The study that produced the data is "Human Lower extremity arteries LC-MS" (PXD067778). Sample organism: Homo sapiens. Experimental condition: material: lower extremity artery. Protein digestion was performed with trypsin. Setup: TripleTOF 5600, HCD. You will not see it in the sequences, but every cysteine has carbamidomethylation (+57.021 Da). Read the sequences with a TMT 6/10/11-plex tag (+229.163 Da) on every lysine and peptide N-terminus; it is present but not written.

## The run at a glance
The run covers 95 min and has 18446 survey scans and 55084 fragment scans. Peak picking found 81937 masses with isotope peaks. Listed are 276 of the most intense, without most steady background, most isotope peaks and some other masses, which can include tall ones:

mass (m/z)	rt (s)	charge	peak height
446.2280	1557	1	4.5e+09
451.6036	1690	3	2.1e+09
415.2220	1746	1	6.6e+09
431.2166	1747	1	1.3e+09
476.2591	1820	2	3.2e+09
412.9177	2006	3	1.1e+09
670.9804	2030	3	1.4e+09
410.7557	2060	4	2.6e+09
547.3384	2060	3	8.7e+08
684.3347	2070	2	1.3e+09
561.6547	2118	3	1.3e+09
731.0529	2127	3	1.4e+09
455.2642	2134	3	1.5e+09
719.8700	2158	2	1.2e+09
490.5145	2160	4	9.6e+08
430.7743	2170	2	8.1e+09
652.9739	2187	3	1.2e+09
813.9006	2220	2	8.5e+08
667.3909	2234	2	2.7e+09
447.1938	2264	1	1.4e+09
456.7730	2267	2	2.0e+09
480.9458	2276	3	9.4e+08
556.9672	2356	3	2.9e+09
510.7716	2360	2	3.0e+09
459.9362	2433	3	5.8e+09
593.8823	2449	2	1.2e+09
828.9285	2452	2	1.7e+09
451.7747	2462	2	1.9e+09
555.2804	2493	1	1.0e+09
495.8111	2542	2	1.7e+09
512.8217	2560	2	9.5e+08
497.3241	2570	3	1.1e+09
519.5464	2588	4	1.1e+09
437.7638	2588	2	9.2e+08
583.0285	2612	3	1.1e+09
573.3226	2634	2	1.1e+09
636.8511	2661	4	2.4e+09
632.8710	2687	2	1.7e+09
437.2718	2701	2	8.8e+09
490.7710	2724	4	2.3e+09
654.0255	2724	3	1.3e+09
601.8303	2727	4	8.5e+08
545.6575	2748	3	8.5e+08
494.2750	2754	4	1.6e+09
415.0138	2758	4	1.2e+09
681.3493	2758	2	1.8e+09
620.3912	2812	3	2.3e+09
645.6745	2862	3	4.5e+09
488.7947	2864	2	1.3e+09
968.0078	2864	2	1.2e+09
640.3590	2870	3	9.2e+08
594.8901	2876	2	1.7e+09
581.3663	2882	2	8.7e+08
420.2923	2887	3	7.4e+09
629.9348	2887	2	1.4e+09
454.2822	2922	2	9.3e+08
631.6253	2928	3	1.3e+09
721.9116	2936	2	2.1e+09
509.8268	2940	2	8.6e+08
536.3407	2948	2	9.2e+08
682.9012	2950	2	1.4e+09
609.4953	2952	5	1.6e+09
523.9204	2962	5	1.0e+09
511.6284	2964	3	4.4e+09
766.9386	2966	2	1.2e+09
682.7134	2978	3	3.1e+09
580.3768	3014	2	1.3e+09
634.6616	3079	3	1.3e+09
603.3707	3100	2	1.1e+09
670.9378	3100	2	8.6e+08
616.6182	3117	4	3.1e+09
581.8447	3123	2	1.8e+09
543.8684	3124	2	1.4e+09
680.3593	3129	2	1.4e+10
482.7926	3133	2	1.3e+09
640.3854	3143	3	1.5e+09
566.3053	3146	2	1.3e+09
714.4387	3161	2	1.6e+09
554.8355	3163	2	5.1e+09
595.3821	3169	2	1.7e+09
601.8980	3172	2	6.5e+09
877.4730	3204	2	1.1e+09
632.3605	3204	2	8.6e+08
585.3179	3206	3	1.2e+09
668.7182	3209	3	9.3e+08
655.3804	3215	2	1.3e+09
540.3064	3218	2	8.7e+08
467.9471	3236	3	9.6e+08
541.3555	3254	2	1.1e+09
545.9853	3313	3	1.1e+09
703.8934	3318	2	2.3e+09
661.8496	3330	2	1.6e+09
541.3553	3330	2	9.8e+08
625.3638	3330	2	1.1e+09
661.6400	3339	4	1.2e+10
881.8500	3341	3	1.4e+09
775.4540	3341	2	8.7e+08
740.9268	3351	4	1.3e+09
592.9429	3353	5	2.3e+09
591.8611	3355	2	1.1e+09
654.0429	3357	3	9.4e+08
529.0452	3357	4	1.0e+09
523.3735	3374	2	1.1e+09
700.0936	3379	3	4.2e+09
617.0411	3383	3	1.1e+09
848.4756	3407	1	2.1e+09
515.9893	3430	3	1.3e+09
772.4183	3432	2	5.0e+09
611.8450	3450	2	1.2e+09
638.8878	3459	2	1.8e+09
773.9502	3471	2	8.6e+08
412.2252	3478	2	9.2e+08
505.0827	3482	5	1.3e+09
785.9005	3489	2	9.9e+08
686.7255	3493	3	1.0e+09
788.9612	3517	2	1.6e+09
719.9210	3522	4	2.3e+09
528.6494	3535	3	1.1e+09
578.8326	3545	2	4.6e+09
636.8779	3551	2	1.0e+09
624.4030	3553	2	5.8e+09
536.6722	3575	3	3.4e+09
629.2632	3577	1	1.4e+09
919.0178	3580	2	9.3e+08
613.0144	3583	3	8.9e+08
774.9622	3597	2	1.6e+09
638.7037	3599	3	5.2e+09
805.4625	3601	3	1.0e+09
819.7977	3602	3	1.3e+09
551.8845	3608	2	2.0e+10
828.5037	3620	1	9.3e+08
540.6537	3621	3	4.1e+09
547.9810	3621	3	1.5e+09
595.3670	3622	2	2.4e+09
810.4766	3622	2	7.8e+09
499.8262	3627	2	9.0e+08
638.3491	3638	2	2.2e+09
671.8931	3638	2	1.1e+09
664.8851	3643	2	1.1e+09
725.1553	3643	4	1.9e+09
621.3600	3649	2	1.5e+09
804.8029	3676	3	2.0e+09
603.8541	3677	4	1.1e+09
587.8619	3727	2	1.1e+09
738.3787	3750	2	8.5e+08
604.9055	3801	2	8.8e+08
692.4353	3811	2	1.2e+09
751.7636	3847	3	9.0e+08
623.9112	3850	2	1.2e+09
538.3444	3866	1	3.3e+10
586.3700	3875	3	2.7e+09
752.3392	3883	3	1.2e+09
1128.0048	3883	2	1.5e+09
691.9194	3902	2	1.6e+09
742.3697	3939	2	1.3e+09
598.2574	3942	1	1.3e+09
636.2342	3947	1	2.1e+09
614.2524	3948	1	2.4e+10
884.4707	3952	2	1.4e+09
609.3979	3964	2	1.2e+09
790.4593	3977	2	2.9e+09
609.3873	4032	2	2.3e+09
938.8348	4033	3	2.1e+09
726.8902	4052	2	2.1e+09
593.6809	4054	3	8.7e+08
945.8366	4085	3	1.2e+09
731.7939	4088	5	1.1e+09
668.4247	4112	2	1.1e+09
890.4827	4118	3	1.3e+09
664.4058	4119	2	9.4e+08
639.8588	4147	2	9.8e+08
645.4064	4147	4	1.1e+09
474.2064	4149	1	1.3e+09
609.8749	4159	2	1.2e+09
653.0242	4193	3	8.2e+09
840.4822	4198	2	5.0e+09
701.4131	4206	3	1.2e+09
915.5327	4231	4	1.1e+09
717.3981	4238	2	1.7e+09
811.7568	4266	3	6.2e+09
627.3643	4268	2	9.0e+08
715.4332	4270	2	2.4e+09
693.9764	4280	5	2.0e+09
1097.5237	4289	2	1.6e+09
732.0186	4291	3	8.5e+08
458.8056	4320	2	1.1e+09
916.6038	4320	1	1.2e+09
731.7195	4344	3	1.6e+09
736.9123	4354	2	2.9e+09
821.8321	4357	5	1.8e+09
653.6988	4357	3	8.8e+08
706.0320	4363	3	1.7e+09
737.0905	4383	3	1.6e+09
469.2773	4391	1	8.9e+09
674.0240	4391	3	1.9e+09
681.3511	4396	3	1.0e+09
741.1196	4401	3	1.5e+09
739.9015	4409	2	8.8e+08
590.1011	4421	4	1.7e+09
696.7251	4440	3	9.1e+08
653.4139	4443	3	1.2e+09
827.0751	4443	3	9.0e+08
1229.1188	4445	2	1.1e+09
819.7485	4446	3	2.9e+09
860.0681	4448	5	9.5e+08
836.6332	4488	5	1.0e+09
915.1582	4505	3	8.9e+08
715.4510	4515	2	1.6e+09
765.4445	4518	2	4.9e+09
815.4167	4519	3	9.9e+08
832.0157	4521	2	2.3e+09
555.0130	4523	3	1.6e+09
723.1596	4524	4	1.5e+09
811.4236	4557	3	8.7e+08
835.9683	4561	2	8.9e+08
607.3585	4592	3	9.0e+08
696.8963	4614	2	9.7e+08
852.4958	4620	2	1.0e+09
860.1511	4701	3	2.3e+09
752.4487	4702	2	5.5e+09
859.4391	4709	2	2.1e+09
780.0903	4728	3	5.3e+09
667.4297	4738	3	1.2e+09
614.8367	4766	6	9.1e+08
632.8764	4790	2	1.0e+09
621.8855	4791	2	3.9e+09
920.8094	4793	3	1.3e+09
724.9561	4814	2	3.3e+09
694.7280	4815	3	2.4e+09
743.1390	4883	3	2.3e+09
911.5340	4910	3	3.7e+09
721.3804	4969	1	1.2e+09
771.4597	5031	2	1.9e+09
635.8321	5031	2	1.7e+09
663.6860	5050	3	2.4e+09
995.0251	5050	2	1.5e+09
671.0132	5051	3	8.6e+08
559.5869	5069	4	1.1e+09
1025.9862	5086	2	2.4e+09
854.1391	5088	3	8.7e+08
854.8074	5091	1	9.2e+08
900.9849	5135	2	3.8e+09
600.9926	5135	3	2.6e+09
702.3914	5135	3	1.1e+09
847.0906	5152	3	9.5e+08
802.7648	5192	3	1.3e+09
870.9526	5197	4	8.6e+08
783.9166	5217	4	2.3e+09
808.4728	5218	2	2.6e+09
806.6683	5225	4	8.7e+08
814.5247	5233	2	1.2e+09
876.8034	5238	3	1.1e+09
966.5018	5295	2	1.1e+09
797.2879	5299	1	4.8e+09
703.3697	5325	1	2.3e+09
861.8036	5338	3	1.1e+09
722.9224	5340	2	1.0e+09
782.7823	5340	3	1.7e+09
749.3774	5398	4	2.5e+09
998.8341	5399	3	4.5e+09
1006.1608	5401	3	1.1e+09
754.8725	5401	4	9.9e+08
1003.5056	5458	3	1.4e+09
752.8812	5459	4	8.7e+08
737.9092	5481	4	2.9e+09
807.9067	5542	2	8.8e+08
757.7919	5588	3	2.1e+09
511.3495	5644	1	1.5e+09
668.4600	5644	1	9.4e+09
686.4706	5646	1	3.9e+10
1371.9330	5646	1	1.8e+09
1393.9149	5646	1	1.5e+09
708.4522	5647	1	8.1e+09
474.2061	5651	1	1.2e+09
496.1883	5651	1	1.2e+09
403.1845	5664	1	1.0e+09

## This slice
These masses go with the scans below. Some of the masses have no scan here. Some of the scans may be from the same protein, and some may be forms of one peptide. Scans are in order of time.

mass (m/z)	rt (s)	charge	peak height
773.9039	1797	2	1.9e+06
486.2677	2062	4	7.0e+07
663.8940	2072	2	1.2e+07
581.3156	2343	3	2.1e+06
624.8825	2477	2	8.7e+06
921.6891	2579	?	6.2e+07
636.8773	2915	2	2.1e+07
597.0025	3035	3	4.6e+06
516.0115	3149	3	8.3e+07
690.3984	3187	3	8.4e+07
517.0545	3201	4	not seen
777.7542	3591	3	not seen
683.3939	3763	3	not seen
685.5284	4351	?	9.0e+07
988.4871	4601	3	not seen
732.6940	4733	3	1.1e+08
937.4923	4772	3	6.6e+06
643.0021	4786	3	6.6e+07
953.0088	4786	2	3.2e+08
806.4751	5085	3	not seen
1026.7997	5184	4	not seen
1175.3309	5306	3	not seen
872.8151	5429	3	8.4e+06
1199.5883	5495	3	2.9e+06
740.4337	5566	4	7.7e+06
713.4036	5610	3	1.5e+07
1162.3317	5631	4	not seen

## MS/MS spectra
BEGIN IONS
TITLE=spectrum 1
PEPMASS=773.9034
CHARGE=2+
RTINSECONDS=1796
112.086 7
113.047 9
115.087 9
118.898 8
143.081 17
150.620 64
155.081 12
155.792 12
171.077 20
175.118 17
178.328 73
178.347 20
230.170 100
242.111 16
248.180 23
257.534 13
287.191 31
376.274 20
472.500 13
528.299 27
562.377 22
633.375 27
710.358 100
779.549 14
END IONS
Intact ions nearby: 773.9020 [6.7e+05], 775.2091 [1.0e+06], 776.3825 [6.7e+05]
Plausible peptides: unidentified

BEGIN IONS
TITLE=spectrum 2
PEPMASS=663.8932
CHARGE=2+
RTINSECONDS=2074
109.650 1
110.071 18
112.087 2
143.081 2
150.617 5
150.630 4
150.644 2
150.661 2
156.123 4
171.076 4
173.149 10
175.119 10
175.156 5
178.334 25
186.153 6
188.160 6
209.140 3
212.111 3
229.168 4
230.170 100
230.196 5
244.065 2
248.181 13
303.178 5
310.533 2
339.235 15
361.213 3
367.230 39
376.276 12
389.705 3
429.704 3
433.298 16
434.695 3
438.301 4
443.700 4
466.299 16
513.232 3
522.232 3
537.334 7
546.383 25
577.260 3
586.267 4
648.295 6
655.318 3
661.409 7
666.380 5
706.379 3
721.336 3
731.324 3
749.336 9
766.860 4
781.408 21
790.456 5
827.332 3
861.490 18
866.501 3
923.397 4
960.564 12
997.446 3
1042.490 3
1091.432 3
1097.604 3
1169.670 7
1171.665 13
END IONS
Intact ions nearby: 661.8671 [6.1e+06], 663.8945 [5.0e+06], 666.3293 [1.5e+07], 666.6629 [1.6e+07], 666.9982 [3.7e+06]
Plausible peptides:
  HVAEDLGK (0.99)
Protein: Trifunctional enzyme subunit alpha, mitochondrial (HADHA, P40939)
Ion assignments: 376.276 y1, 433.298 y2, 546.383 y3, 661.409 y4, 790.456 y5, 861.490 y6, 960.564 y7, 367.230 b1, 466.299 b2, 537.334 b3, 666.380 b4, 781.408 b5, 339.235 a1, 438.301 a2, 110.071 imm H, 230.170 tag ion

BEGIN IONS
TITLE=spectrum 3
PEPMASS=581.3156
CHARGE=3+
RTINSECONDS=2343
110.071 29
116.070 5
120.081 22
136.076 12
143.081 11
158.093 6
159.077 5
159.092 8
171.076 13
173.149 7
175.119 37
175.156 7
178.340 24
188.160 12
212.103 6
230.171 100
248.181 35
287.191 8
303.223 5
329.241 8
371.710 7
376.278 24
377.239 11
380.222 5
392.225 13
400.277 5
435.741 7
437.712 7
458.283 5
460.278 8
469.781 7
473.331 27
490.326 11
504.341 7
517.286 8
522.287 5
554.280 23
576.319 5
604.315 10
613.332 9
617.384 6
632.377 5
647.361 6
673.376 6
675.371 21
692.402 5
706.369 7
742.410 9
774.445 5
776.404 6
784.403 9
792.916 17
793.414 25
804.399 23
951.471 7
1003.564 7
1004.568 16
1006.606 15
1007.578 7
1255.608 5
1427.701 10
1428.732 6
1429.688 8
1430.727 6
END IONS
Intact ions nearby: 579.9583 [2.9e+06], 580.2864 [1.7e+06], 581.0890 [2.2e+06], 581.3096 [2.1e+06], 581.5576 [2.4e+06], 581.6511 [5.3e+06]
Plausible peptides:
  TGESAEFVCKR (0.99)
Protein: Complement factor H-related protein 1 (CFHR1, Q03591)
Ion assignments: 175.119 y1, 692.402 y3, 469.781 y5^2, 613.332 y8^2, 706.369 y10^2, 517.286 b3, 604.315 b4, 804.399 b6, 951.471 b7, 784.403 b10^2, 158.093 y1-NH3, 675.371 y3-NH3, 774.445 y4-NH3, 303.223 a1, 576.319 a4, 776.404 a6, 120.081 imm F, 230.171 tag ion

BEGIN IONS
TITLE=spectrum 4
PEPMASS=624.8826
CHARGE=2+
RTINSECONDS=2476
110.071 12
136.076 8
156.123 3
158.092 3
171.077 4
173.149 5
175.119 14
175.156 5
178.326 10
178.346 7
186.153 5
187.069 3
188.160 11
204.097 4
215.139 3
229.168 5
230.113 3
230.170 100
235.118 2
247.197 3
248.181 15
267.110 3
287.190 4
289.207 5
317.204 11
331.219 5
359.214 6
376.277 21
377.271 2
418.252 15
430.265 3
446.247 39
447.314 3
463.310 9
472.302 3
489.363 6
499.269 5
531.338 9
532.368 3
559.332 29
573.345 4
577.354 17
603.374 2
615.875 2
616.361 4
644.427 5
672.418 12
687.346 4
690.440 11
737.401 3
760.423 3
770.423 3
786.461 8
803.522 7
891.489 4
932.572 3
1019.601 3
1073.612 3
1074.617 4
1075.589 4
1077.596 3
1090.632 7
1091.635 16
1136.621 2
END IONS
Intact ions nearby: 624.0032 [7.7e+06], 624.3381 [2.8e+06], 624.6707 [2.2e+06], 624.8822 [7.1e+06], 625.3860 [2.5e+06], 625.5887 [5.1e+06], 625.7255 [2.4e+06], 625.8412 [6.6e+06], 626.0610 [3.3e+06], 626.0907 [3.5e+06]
Plausible peptides:
  SEIINSK (0.99)
Protein: Transmembrane protein 43 (TMEM43, Q9BTV4)
Ion assignments: 376.277 y1, 463.310 y2, 577.354 y3, 690.440 y4, 803.522 y5, 932.572 y6, 317.204 b1, 446.247 b2, 559.332 b3, 672.418 b4, 786.461 b5, 289.207 a1, 418.252 a2, 531.338 a3, 615.875 precursor-H2O^2, 230.170 tag ion

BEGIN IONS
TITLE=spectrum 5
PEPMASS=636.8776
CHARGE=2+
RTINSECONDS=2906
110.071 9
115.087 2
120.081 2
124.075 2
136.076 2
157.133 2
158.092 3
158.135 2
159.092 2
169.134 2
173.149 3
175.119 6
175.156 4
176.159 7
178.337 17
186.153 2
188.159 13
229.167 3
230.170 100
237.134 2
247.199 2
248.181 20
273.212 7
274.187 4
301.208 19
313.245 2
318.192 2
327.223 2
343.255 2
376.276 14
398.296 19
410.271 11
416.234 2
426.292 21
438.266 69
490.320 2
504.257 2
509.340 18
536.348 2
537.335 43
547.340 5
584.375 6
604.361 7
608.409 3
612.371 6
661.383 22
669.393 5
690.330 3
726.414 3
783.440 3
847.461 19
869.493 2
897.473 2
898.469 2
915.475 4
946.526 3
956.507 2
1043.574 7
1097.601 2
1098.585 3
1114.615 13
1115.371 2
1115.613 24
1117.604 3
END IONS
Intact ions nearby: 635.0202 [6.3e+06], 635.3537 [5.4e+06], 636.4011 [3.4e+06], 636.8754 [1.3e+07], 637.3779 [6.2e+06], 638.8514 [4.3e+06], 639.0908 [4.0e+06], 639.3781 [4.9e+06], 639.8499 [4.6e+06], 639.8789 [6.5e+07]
Plausible peptides:
  PVWGGGNK (0.99)
Protein: Cysteine and glycine-rich protein 2 (CSRP2, Q16527)
Ion assignments: 376.276 y1, 490.320 y2, 547.340 y3, 604.361 y4, 661.383 y5, 847.461 y6, 946.526 y7, 327.223 b1, 426.292 b2, 612.371 b3, 669.393 b4, 726.414 b5, 783.440 b6, 897.473 b7, 398.296 a2, 584.375 a3, 159.092 imm W, 230.170 tag ion

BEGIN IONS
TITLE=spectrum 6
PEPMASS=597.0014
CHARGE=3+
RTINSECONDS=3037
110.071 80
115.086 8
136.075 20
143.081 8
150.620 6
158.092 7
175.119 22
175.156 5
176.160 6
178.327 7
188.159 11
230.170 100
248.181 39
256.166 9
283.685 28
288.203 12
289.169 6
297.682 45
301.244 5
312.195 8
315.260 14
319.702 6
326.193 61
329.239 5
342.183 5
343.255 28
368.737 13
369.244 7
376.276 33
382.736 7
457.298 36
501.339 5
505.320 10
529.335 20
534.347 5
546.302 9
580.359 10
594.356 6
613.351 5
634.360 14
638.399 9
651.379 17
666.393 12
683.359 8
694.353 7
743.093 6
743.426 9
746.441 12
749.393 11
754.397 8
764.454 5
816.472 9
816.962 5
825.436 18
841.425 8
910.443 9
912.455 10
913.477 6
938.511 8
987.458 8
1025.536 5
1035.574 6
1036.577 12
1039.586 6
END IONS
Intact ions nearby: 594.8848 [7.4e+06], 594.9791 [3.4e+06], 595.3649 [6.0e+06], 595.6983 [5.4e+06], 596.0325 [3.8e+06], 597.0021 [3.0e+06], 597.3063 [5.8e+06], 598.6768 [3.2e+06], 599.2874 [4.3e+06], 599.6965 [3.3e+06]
Plausible peptides:
  INHGILYDEEK (0.99)
Protein: Complement factor H-related protein 1 (CFHR1, Q03591) (or a close relative)
Ion assignments: 376.276 y1, 505.320 y2, 634.360 y3, 749.393 y4, 912.455 y5, 1025.536 y6, 343.255 b1, 457.298 b2, 594.356 b3, 297.682 b3^2, 651.379 b4, 326.193 b4^2, 382.736 b5^2, 289.169 b3-NH3^2, 315.260 a1, 110.071 imm H, 136.075 imm Y, 230.170 tag ion

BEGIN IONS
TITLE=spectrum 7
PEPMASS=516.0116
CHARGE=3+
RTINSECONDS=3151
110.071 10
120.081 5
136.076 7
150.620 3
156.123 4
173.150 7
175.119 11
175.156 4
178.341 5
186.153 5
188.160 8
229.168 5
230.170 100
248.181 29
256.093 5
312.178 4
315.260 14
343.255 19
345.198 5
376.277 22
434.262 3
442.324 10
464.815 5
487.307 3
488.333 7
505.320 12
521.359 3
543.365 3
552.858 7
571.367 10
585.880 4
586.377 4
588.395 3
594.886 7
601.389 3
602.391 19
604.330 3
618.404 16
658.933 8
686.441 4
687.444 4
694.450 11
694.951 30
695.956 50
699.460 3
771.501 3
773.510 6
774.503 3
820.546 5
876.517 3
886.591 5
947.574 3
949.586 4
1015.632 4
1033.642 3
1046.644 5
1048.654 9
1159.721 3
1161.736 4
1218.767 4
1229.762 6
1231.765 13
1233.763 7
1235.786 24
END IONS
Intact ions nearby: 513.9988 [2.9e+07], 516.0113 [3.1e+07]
Plausible peptides:
  IVEKLEK (0.99)
Protein: Trifunctional enzyme subunit alpha, mitochondrial (HADHA, P40939) (or a close relative)
Ion assignments: 376.277 y1, 505.320 y2, 618.404 y3, 488.333 y4^2, 552.858 y5^2, 602.391 y6^2, 343.255 b1, 442.324 b2, 571.367 b3, 464.815 b4^2, 521.359 b5^2, 585.880 b6^2, 487.307 y2-H2O, 315.260 a1, 773.510 precursor^2, 586.377 internal VEK, 699.460 internal VEKL, 230.170 tag ion

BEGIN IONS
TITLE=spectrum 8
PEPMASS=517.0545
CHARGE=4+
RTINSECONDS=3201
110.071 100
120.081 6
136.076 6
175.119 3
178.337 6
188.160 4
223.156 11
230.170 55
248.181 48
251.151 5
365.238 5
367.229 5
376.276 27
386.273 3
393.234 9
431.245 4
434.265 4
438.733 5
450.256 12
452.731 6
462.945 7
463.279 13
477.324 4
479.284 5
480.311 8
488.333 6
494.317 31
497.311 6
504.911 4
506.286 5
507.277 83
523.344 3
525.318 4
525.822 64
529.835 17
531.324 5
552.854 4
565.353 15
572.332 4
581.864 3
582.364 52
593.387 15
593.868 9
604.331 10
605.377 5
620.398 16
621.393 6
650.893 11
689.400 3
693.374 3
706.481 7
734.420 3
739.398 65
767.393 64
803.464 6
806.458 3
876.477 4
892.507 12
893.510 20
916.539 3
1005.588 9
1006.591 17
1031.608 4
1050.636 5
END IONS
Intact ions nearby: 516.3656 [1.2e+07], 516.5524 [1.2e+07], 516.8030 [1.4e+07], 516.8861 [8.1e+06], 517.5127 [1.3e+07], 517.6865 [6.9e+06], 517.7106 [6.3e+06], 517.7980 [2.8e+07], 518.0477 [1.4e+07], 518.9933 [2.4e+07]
Plausible peptides: unidentified

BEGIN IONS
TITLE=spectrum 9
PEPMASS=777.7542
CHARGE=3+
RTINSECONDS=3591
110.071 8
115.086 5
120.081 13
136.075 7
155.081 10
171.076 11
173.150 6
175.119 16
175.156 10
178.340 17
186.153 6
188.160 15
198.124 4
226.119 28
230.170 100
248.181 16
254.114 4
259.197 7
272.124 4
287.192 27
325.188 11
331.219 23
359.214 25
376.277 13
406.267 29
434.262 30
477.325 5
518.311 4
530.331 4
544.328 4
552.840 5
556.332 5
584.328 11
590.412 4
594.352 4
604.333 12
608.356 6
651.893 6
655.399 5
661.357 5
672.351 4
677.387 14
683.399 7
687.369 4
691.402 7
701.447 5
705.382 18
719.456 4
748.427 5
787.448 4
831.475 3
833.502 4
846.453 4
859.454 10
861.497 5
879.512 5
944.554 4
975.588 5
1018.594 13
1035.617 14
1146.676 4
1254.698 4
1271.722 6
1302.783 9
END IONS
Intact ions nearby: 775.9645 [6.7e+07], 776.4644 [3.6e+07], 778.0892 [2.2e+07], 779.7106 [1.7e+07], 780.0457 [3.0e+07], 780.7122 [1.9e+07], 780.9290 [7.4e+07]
Plausible peptides: none found

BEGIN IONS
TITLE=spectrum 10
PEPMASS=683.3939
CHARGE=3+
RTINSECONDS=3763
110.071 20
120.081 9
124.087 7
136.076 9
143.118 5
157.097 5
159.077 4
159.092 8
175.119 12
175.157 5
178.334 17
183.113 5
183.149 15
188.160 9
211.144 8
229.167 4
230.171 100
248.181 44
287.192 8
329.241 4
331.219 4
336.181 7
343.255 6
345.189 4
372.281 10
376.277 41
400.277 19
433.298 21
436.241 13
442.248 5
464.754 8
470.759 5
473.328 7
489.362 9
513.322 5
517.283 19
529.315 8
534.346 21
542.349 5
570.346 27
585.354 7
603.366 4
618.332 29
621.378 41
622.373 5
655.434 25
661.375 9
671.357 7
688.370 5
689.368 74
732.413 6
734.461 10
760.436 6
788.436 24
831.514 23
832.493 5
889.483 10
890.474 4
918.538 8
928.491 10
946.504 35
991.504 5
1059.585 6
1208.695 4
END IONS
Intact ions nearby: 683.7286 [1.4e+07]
Plausible peptides:
  TADTAVTGLASPLSTGK (0.99)
Protein: Collagen alpha-1(XV) chain (COL15A1, P39059)
Ion assignments: 376.277 y1, 433.298 y2, 534.346 y3, 621.378 y4, 734.461 y5, 831.514 y6, 331.219 b1, 517.283 b3, 618.332 b4, 689.368 b5, 788.436 b6, 889.483 b7, 946.504 b8, 1059.585 b9, 603.366 y4-H2O, 671.357 b5-H2O, 928.491 b8-H2O, 661.375 a5, 760.436 a6, 159.077 internal TG, 183.149 internal PL-CO, 211.144 internal PL, 230.171 tag ion

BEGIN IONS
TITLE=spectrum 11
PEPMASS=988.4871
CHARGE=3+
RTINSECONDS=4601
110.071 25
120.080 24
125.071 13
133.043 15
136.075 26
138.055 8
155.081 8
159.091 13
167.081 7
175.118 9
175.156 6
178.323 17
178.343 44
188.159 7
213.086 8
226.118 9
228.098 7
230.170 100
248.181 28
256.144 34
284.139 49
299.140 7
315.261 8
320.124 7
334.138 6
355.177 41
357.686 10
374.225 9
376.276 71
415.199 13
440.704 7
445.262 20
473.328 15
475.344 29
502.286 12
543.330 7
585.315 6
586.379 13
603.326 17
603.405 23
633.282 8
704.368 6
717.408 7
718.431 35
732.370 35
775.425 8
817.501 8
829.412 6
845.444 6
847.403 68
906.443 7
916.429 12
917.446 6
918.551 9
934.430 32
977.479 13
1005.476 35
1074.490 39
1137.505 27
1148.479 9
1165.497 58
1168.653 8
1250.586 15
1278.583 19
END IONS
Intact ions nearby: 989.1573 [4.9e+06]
Plausible peptides:
  SGAGTEDSACIPWAYYSTVDQVK (0.99)
Protein: Ceruloplasmin (CP, P00450)
Ion assignments: 376.276 y1, 475.344 y2, 603.405 y3, 718.431 y4, 817.501 y5, 918.551 y6, 1168.653 y8, 374.225 b2, 445.262 b3, 502.286 b4, 603.326 b5, 732.370 b6, 847.403 b7, 934.430 b8, 1005.476 b9, 1165.497 b10, 1278.583 b11, 586.379 y3-NH3, 585.315 b5-H2O, 916.429 b8-H2O, 906.443 a8, 977.479 a9, 1137.505 a10, 1250.586 a11, 256.144 internal PW-CO, 284.139 internal PW, 355.177 internal PWA, 133.043 imm C(cam), 136.075 imm Y, 159.091 imm W, 230.170 tag ion

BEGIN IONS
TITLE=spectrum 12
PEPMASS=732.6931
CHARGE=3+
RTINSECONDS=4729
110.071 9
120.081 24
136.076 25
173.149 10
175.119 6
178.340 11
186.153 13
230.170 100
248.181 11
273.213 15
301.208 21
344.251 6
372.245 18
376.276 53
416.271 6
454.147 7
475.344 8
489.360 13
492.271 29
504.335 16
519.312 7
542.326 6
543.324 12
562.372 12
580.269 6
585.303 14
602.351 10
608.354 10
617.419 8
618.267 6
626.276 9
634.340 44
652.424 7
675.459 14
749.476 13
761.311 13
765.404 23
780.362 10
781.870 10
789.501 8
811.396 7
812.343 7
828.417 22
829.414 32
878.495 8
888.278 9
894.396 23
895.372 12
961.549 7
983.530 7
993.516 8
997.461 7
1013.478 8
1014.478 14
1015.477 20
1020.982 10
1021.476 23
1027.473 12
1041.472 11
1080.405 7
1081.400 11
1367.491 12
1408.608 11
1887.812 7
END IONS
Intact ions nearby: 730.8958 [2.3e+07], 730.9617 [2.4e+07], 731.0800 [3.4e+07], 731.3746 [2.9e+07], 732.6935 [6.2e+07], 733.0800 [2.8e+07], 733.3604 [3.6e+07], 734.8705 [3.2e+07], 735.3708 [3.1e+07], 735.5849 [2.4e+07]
Plausible peptides:
  AAFDMFDADGGGDISVK + a sodium ion in place of a proton (+21.982 Da) (site open) (0.90)
Protein: Troponin C, skeletal muscle (TNNC2, P02585)
Ion assignments: 376.276 y1, 475.344 y2, 562.372 y3, 675.459 y4, 961.549 y8, 585.303 y10^2, 781.870 y13^2, 301.208 b1, 372.245 b2, 519.312 b3, 634.340 b4, 1027.473 b7, 273.213 a1, 344.251 a2, 120.081 imm F, 230.170 tag ion

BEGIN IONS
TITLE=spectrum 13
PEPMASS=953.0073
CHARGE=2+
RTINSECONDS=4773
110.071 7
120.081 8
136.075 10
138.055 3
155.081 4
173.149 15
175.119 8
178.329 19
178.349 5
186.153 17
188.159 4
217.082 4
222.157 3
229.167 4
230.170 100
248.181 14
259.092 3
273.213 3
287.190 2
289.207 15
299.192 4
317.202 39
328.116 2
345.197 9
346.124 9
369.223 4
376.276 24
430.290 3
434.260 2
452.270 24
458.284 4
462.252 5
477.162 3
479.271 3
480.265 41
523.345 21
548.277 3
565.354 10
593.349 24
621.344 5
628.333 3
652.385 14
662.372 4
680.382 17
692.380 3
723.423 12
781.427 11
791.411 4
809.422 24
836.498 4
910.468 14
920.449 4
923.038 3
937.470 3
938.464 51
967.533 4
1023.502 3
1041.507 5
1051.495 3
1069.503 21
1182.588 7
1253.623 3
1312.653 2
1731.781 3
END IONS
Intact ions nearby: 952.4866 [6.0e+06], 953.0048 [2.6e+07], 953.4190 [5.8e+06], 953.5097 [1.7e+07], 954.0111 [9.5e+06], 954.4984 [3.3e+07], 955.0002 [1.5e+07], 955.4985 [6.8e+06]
Plausible peptides:
  SYLSEEMIAEFK (0.99)
Protein: Troponin C, skeletal muscle (TNNC2, P02585)
Ion assignments: 376.276 y1, 523.345 y2, 652.385 y3, 723.423 y4, 836.498 y5, 1312.653 y9, 317.202 b1, 480.265 b2, 593.349 b3, 680.382 b4, 809.422 b5, 938.464 b6, 1069.503 b7, 1182.588 b8, 1253.623 b9, 462.252 b2-H2O, 662.372 b4-H2O, 791.411 b5-H2O, 920.449 b6-H2O, 1051.495 b7-H2O, 289.207 a1, 452.270 a2, 565.354 a3, 781.427 a5, 910.468 a6, 1041.507 a7, 217.082 internal SE, 259.092 internal EE, 328.116 internal SEE-H2O, 346.124 internal SEE, 477.162 internal SEEM, 120.081 imm F, 136.075 imm Y, 230.170 tag ion

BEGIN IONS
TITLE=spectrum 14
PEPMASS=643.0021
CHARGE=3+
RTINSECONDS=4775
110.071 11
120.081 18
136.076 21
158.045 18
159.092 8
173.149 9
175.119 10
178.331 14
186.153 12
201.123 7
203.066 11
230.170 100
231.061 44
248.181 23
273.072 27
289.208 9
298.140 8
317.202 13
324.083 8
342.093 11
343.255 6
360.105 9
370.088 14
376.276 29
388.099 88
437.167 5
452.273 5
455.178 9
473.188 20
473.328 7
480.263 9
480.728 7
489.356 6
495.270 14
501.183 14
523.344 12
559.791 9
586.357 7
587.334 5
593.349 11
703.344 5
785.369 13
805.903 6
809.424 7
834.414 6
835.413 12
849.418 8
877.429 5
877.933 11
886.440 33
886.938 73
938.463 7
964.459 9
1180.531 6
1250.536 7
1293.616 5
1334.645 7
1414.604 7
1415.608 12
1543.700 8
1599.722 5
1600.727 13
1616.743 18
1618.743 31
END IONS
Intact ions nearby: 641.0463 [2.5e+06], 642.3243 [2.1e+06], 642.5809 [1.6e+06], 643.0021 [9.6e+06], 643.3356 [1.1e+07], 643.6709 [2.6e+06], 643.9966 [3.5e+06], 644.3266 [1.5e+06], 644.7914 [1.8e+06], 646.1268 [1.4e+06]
Plausible peptides: none found

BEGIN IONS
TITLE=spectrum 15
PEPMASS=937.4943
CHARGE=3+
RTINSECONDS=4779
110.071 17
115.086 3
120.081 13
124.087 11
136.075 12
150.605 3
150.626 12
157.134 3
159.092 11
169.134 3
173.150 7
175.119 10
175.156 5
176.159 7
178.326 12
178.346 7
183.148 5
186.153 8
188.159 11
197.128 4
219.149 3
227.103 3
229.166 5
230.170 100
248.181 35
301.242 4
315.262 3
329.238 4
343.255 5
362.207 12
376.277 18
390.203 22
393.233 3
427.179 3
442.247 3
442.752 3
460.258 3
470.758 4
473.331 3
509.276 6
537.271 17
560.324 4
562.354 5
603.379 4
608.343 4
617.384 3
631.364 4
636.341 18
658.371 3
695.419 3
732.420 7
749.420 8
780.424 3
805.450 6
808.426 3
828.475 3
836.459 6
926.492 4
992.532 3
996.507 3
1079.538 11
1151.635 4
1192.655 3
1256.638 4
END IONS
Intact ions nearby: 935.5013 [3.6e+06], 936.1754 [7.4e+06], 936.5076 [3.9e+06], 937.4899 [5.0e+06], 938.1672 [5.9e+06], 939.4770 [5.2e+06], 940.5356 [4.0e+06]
Plausible peptides:
  CFVLSQDLAIRDELDGGEWK at M+1 (0.90)
Protein: Integrin alpha-7 (ITGA7, Q13683)
Ion assignments: 376.277 y1, 562.354 y2, 805.450 y5, 390.203 b1, 537.271 b2, 636.341 b3, 749.420 b4, 836.459 b5, 1079.538 b7, 362.207 a1, 509.276 a2, 608.343 a3, 120.081 imm F, 159.092 imm W, 230.170 tag ion

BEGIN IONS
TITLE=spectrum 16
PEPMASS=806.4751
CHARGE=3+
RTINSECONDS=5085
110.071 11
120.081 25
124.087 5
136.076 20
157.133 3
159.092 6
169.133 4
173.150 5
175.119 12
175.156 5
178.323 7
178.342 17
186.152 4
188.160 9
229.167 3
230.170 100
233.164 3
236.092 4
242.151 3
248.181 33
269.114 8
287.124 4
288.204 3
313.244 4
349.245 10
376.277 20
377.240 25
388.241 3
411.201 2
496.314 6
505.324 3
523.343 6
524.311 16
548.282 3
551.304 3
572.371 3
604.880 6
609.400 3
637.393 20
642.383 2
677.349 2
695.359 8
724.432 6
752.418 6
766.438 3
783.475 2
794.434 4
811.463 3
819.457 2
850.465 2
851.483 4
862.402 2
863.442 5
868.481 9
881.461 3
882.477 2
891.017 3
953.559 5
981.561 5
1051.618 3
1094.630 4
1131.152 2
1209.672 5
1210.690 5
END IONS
Plausible peptides:
  FFLSSGLIDKVDNFK (0.99)
Protein: Transmembrane protein 43 (TMEM43, Q9BTV4)
Ion assignments: 376.277 y1, 523.343 y2, 752.418 y4, 851.483 y5, 604.880 y6^2, 377.240 b1, 524.311 b2, 637.393 b3, 724.432 b4, 811.463 b5, 868.481 b6, 981.561 b7, 1094.630 b8, 1209.672 b9, 891.017 b12^2, 850.465 b6-H2O, 349.245 a1, 496.314 a2, 609.400 a3, 120.081 imm F, 230.170 tag ion

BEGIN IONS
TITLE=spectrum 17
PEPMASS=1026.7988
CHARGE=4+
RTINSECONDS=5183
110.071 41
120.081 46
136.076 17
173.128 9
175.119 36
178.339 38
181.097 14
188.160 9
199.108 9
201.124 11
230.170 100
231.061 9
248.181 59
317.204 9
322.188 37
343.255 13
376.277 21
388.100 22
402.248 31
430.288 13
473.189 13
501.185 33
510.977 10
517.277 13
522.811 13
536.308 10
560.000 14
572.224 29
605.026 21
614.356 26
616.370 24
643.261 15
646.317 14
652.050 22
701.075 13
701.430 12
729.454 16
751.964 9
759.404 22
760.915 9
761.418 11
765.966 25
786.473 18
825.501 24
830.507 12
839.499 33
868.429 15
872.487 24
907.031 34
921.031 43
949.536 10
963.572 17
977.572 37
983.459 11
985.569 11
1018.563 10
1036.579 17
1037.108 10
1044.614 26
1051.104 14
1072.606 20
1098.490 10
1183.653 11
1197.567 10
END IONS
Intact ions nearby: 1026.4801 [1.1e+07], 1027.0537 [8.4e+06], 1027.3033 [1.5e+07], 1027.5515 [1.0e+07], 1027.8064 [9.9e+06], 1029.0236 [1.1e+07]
Plausible peptides:
  QKDVDKEFYLFPTVFDENESLLLEDNIR (0.99)
Protein: Ceruloplasmin (CP, P00450)
Ion assignments: 175.119 y1, 402.248 y3, 517.277 y4, 646.317 y5, 759.404 y6, 872.487 y7, 985.569 y8, 1072.606 y9, 1044.614 b5, 522.811 b5^2, 765.966 b7^2, 510.977 b7^3, 839.499 b8^2, 560.000 b8^3, 921.031 b9^2, 614.356 b9^3, 977.572 b10^2, 652.050 b10^3, 1051.104 b11^2, 701.075 b11^3, 173.128 internal TV-CO, 181.097 internal PT-H2O, 199.108 internal PT, 201.124 internal TV, 120.081 imm F, 136.076 imm Y, 230.170 tag ion

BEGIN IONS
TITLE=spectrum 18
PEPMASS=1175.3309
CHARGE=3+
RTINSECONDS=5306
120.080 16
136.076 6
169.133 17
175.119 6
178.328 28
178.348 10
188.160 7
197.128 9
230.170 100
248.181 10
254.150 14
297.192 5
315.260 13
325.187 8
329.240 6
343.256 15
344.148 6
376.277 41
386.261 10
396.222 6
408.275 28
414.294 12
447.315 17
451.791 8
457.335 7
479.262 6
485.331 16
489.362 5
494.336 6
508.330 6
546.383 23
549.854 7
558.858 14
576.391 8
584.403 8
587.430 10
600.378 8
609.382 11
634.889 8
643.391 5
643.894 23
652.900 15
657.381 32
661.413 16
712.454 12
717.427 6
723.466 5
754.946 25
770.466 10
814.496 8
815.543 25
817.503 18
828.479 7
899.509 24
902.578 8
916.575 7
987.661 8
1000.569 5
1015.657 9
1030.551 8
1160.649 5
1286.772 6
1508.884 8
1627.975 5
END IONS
Plausible peptides:
  KLDSLTTSFGFPVGAATLVDEVGVDVAK (0.99)
Protein: Trifunctional enzyme subunit alpha, mitochondrial (HADHA, P40939)
Ion assignments: 376.277 y1, 447.315 y2, 546.383 y3, 661.413 y4, 817.503 y6, 916.575 y7, 1160.649 y9, 587.430 b1, 815.543 b3, 408.275 b3^2, 902.578 b4, 451.791 b4^2, 1015.657 b5, 508.330 b5^2, 558.858 b6^2, 609.382 b7^2, 652.900 b8^2, 1508.884 b10, 754.946 b10^2, 828.479 b11^2, 549.854 b6-H2O^2, 600.378 b7-H2O^2, 1286.772 b8-H2O, 643.894 b8-H2O^2, 717.427 b9-H2O^2, 987.661 a5, 169.133 internal PV-CO, 197.128 internal PV, 254.150 internal PVG, 325.187 internal PVGA, 344.148 internal VDE, 120.080 imm F, 230.170 tag ion

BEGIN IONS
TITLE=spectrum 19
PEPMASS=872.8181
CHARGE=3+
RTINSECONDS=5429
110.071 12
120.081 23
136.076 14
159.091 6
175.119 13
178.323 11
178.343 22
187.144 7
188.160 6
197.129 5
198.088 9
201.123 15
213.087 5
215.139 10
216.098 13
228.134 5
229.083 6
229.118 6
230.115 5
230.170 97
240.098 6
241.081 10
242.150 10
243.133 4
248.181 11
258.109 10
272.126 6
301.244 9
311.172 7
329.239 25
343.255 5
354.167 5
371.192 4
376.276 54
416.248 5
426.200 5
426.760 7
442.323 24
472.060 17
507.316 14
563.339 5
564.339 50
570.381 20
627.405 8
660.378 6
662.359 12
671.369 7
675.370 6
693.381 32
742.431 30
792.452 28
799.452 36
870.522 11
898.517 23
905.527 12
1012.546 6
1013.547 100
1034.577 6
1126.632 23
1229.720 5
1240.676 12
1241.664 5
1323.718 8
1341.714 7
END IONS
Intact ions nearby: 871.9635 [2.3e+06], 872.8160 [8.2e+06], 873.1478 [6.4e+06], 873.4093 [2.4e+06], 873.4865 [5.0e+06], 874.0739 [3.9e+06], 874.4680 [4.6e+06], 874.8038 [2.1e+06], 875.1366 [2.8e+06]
Plausible peptides:
  VIQGDGVDINTLQEIVEGMK (0.99)
Protein: Nicotinamide phosphoribosyltransferase (NAMPT, P43490)
Ion assignments: 376.276 y1, 507.316 y2, 564.339 y3, 693.381 y4, 792.452 y5, 905.527 y6, 1034.577 y7, 329.239 b1, 442.323 b2, 570.381 b3, 627.405 b4, 742.431 b5, 799.452 b6, 898.517 b7, 1013.547 b8, 1126.632 b9, 1240.676 b10, 1341.714 b11, 675.370 y4-H2O, 1323.718 b11-H2O, 301.244 a1, 870.522 a7, 187.144 internal TL-CO, 197.129 internal TL-H2O, 198.088 internal NT-H2O, 201.123 internal DI-CO, 215.139 internal TL, 216.098 internal NT, 228.134 internal IN, 229.118 internal DI, 230.115 internal QE-CO, 240.098 internal QE-H2O, 242.150 internal IQ, 243.133 internal EI, 258.109 internal QE, 272.126 internal DGV, 371.192 internal LQE, 230.170 tag ion

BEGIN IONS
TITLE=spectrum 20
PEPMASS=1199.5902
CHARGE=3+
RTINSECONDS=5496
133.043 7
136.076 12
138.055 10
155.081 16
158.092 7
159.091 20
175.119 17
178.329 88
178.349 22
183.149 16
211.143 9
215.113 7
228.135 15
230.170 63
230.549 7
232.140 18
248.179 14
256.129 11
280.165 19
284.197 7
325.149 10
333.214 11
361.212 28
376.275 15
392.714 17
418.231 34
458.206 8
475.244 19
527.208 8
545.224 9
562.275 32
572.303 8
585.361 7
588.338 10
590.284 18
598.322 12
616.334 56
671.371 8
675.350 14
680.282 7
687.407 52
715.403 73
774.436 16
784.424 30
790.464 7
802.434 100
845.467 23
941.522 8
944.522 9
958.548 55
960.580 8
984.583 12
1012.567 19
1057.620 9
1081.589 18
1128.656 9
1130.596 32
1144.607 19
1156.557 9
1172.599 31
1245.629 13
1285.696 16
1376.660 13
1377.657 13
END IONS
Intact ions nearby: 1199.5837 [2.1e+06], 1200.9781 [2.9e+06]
Plausible peptides:
  MGPTVSPICLPGTSSDYNLMDGDLGLISGWGR at M+1 (0.98)
Protein: Complement C1s subcomponent (C1S, P09871)
Ion assignments: 175.119 y1, 232.140 y2, 475.244 y4, 562.275 y5, 675.350 y6, 845.467 y8, 958.548 y9, 1130.596 y11, 1245.629 y12, 1376.660 y13, 361.212 b1, 418.231 b2, 616.334 b4, 715.403 b5, 802.434 b6, 1012.567 b8, 1172.599 b9, 1285.696 b10, 158.092 y1-NH3, 215.113 y2-NH3, 941.522 y9-NH3, 598.322 b4-H2O, 784.424 b6-H2O, 333.214 a1, 588.338 a4, 687.407 a5, 774.436 a6, 1144.607 a9, 155.081 internal GP, 183.149 internal PI-CO, 211.143 internal PI, 228.135 internal NL, 256.129 internal GPT, 284.197 internal LGL, 458.206 internal SPIC, 545.224 internal PGTSSD, 133.043 imm C(cam), 136.076 imm Y, 159.091 imm W, 230.170 tag ion, 1377.657 y13+i

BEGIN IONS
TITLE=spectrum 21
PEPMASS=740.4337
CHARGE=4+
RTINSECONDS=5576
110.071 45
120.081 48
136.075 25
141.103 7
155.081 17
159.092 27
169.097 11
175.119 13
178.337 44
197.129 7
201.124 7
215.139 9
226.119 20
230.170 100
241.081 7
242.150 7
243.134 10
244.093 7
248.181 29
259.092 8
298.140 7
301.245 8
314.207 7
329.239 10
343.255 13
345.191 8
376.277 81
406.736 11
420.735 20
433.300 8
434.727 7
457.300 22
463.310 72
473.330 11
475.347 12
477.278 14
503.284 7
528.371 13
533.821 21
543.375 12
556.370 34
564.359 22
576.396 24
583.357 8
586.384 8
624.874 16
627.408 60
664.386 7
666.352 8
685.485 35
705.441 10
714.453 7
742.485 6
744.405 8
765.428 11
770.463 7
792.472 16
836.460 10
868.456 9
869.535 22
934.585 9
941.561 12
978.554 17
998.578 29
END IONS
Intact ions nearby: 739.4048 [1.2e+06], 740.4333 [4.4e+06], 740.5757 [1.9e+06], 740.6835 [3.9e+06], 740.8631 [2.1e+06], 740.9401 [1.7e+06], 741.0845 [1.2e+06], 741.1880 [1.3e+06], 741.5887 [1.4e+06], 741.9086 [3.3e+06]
Plausible peptides:
  VQVALEELQDLKGVWSELSK (0.99)
Protein: Cytoplasmic dynein 1 heavy chain 1 (DYNC1H1, Q14204)
Ion assignments: 376.277 y1, 463.310 y2, 576.396 y3, 705.441 y4, 792.472 y5, 978.554 y6, 329.239 b1, 457.300 b2, 556.370 b3, 627.408 b4, 869.535 b6, 998.578 b7, 941.561 b13^2, 301.245 a1, 528.371 a3, 586.384 internal DLK, 159.092 imm W, 230.170 tag ion

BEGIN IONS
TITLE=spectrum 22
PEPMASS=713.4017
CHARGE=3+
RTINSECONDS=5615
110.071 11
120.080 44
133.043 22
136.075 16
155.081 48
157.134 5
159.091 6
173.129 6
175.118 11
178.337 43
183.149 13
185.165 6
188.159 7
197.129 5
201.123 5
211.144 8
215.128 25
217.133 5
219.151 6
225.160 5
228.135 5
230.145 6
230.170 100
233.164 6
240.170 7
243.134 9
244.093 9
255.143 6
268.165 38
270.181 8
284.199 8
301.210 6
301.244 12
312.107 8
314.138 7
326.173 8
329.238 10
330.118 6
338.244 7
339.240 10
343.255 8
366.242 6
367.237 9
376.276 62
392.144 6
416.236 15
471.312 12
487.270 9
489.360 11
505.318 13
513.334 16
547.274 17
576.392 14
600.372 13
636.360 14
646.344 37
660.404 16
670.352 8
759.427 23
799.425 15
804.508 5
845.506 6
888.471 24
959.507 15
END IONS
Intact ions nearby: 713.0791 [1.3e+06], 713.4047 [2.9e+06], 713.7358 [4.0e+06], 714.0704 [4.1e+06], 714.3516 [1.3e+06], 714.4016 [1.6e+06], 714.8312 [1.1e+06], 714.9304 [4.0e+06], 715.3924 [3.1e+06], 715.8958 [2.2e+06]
Plausible peptides:
  ADMVIEAVFEDLSLK (0.99)
Protein: Trifunctional enzyme subunit alpha, mitochondrial (HADHA, P40939)
Ion assignments: 376.276 y1, 489.360 y2, 576.392 y3, 804.508 y5, 301.210 b1, 416.236 b2, 547.274 b3, 646.344 b4, 759.427 b5, 888.471 b6, 959.507 b7, 392.144 internal FED, 120.080 imm F, 230.170 tag ion

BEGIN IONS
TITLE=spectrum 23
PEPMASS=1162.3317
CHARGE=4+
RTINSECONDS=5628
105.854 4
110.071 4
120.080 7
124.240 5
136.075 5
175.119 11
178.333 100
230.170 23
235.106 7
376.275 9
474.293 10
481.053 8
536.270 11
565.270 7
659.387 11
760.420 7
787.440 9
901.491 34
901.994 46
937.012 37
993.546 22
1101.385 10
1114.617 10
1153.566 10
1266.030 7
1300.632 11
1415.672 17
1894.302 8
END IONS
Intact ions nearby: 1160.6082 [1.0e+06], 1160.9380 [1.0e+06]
Plausible peptides:
  MLGQTPTKEELDAIIEEVDEDGSGTIDFEEFLVMMVR at M+1 (0.90)
Protein: Troponin C, skeletal muscle (TNNC2, P02585)
Ion assignments: 175.119 y1, 536.270 y4, 1153.566 y9, 1300.632 y10, 1415.672 y11, 474.293 b2, 760.420 b5, 787.440 b10^2, 901.491 b12^2, 937.012 b13^2, 993.546 b14^2, 1114.617 b16^2, 120.080 imm F, 230.170 tag ion, 901.994 b12^2+i

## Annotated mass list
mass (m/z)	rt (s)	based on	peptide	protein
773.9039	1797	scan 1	unassigned	-
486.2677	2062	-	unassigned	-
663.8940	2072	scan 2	HVAEDLGK	HADHA
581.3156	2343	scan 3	TGESAEFVCKR	CFHR1
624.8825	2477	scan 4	SEIINSK	TMEM43
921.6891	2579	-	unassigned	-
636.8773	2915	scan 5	PVWGGGNK	CSRP2
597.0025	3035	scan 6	INHGILYDEEK	CFHR1 (or a close relative)
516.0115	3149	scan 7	IVEKLEK	HADHA (or a close relative)
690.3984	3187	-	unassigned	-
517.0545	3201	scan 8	unassigned	-
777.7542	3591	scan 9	unassigned	-
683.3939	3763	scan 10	TADTAVTGLASPLSTGK	COL15A1
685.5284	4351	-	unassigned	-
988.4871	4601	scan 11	SGAGTEDSACIPWAYYSTVDQVK	CP
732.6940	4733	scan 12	AAFDMFDADGGGDISVK + a sodium ion in place of a proton (+21.982 Da) (site open)	TNNC2
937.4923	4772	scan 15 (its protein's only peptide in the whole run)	CFVLSQDLAIRDELDGGEWK at M+1	ITGA7 (rests on one peptide)
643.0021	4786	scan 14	unassigned	-
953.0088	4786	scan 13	SYLSEEMIAEFK	TNNC2
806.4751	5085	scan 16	FFLSSGLIDKVDNFK	TMEM43
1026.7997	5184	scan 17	QKDVDKEFYLFPTVFDENESLLLEDNIR	CP
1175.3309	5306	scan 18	KLDSLTTSFGFPVGAATLVDEVGVDVAK	HADHA
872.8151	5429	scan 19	VIQGDGVDINTLQEIVEGMK	NAMPT
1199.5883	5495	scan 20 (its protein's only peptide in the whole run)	MGPTVSPICLPGTSSDYNLMDGDLGLISGWGR at M+1	C1S (rests on one peptide)
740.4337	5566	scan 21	VQVALEELQDLKGVWSELSK	DYNC1H1
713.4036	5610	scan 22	ADMVIEAVFEDLSLK	HADHA
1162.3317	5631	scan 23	MLGQTPTKEELDAIIEEVDEDGSGTIDFEEFLVMMVR at M+1	TNNC2

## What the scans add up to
- Scans 2, 7, 18 and 22: 4 peptides of Trifunctional enzyme subunit alpha, mitochondrial (HADHA, P40939). These scans cover residues 126-132, 441-455 and 570-605 of its 763 residues. 1 of the peptides could also come from a close relative.
- Scans 3 and 6: 2 peptides of Complement factor H-related protein 1 (CFHR1, Q03591). These scans cover residues 28-38 and 292-302 of its 330 residues. 1 of the peptides could also come from a close relative.
- Scans 4 and 16: 2 peptides of Transmembrane protein 43 (TMEM43, Q9BTV4). These scans cover residues 153-159 and 190-204 of its 400 residues.
- Scans 11 and 17: 2 peptides of Ceruloplasmin (CP, P00450). These scans cover residues 571-598 and 865-887 of its 1065 residues.
- Scans 12, 13 and 23: 3 peptides of Troponin C, skeletal muscle (TNNC2, P02585). These scans cover residues 10-38 and 46-82 of its 160 residues.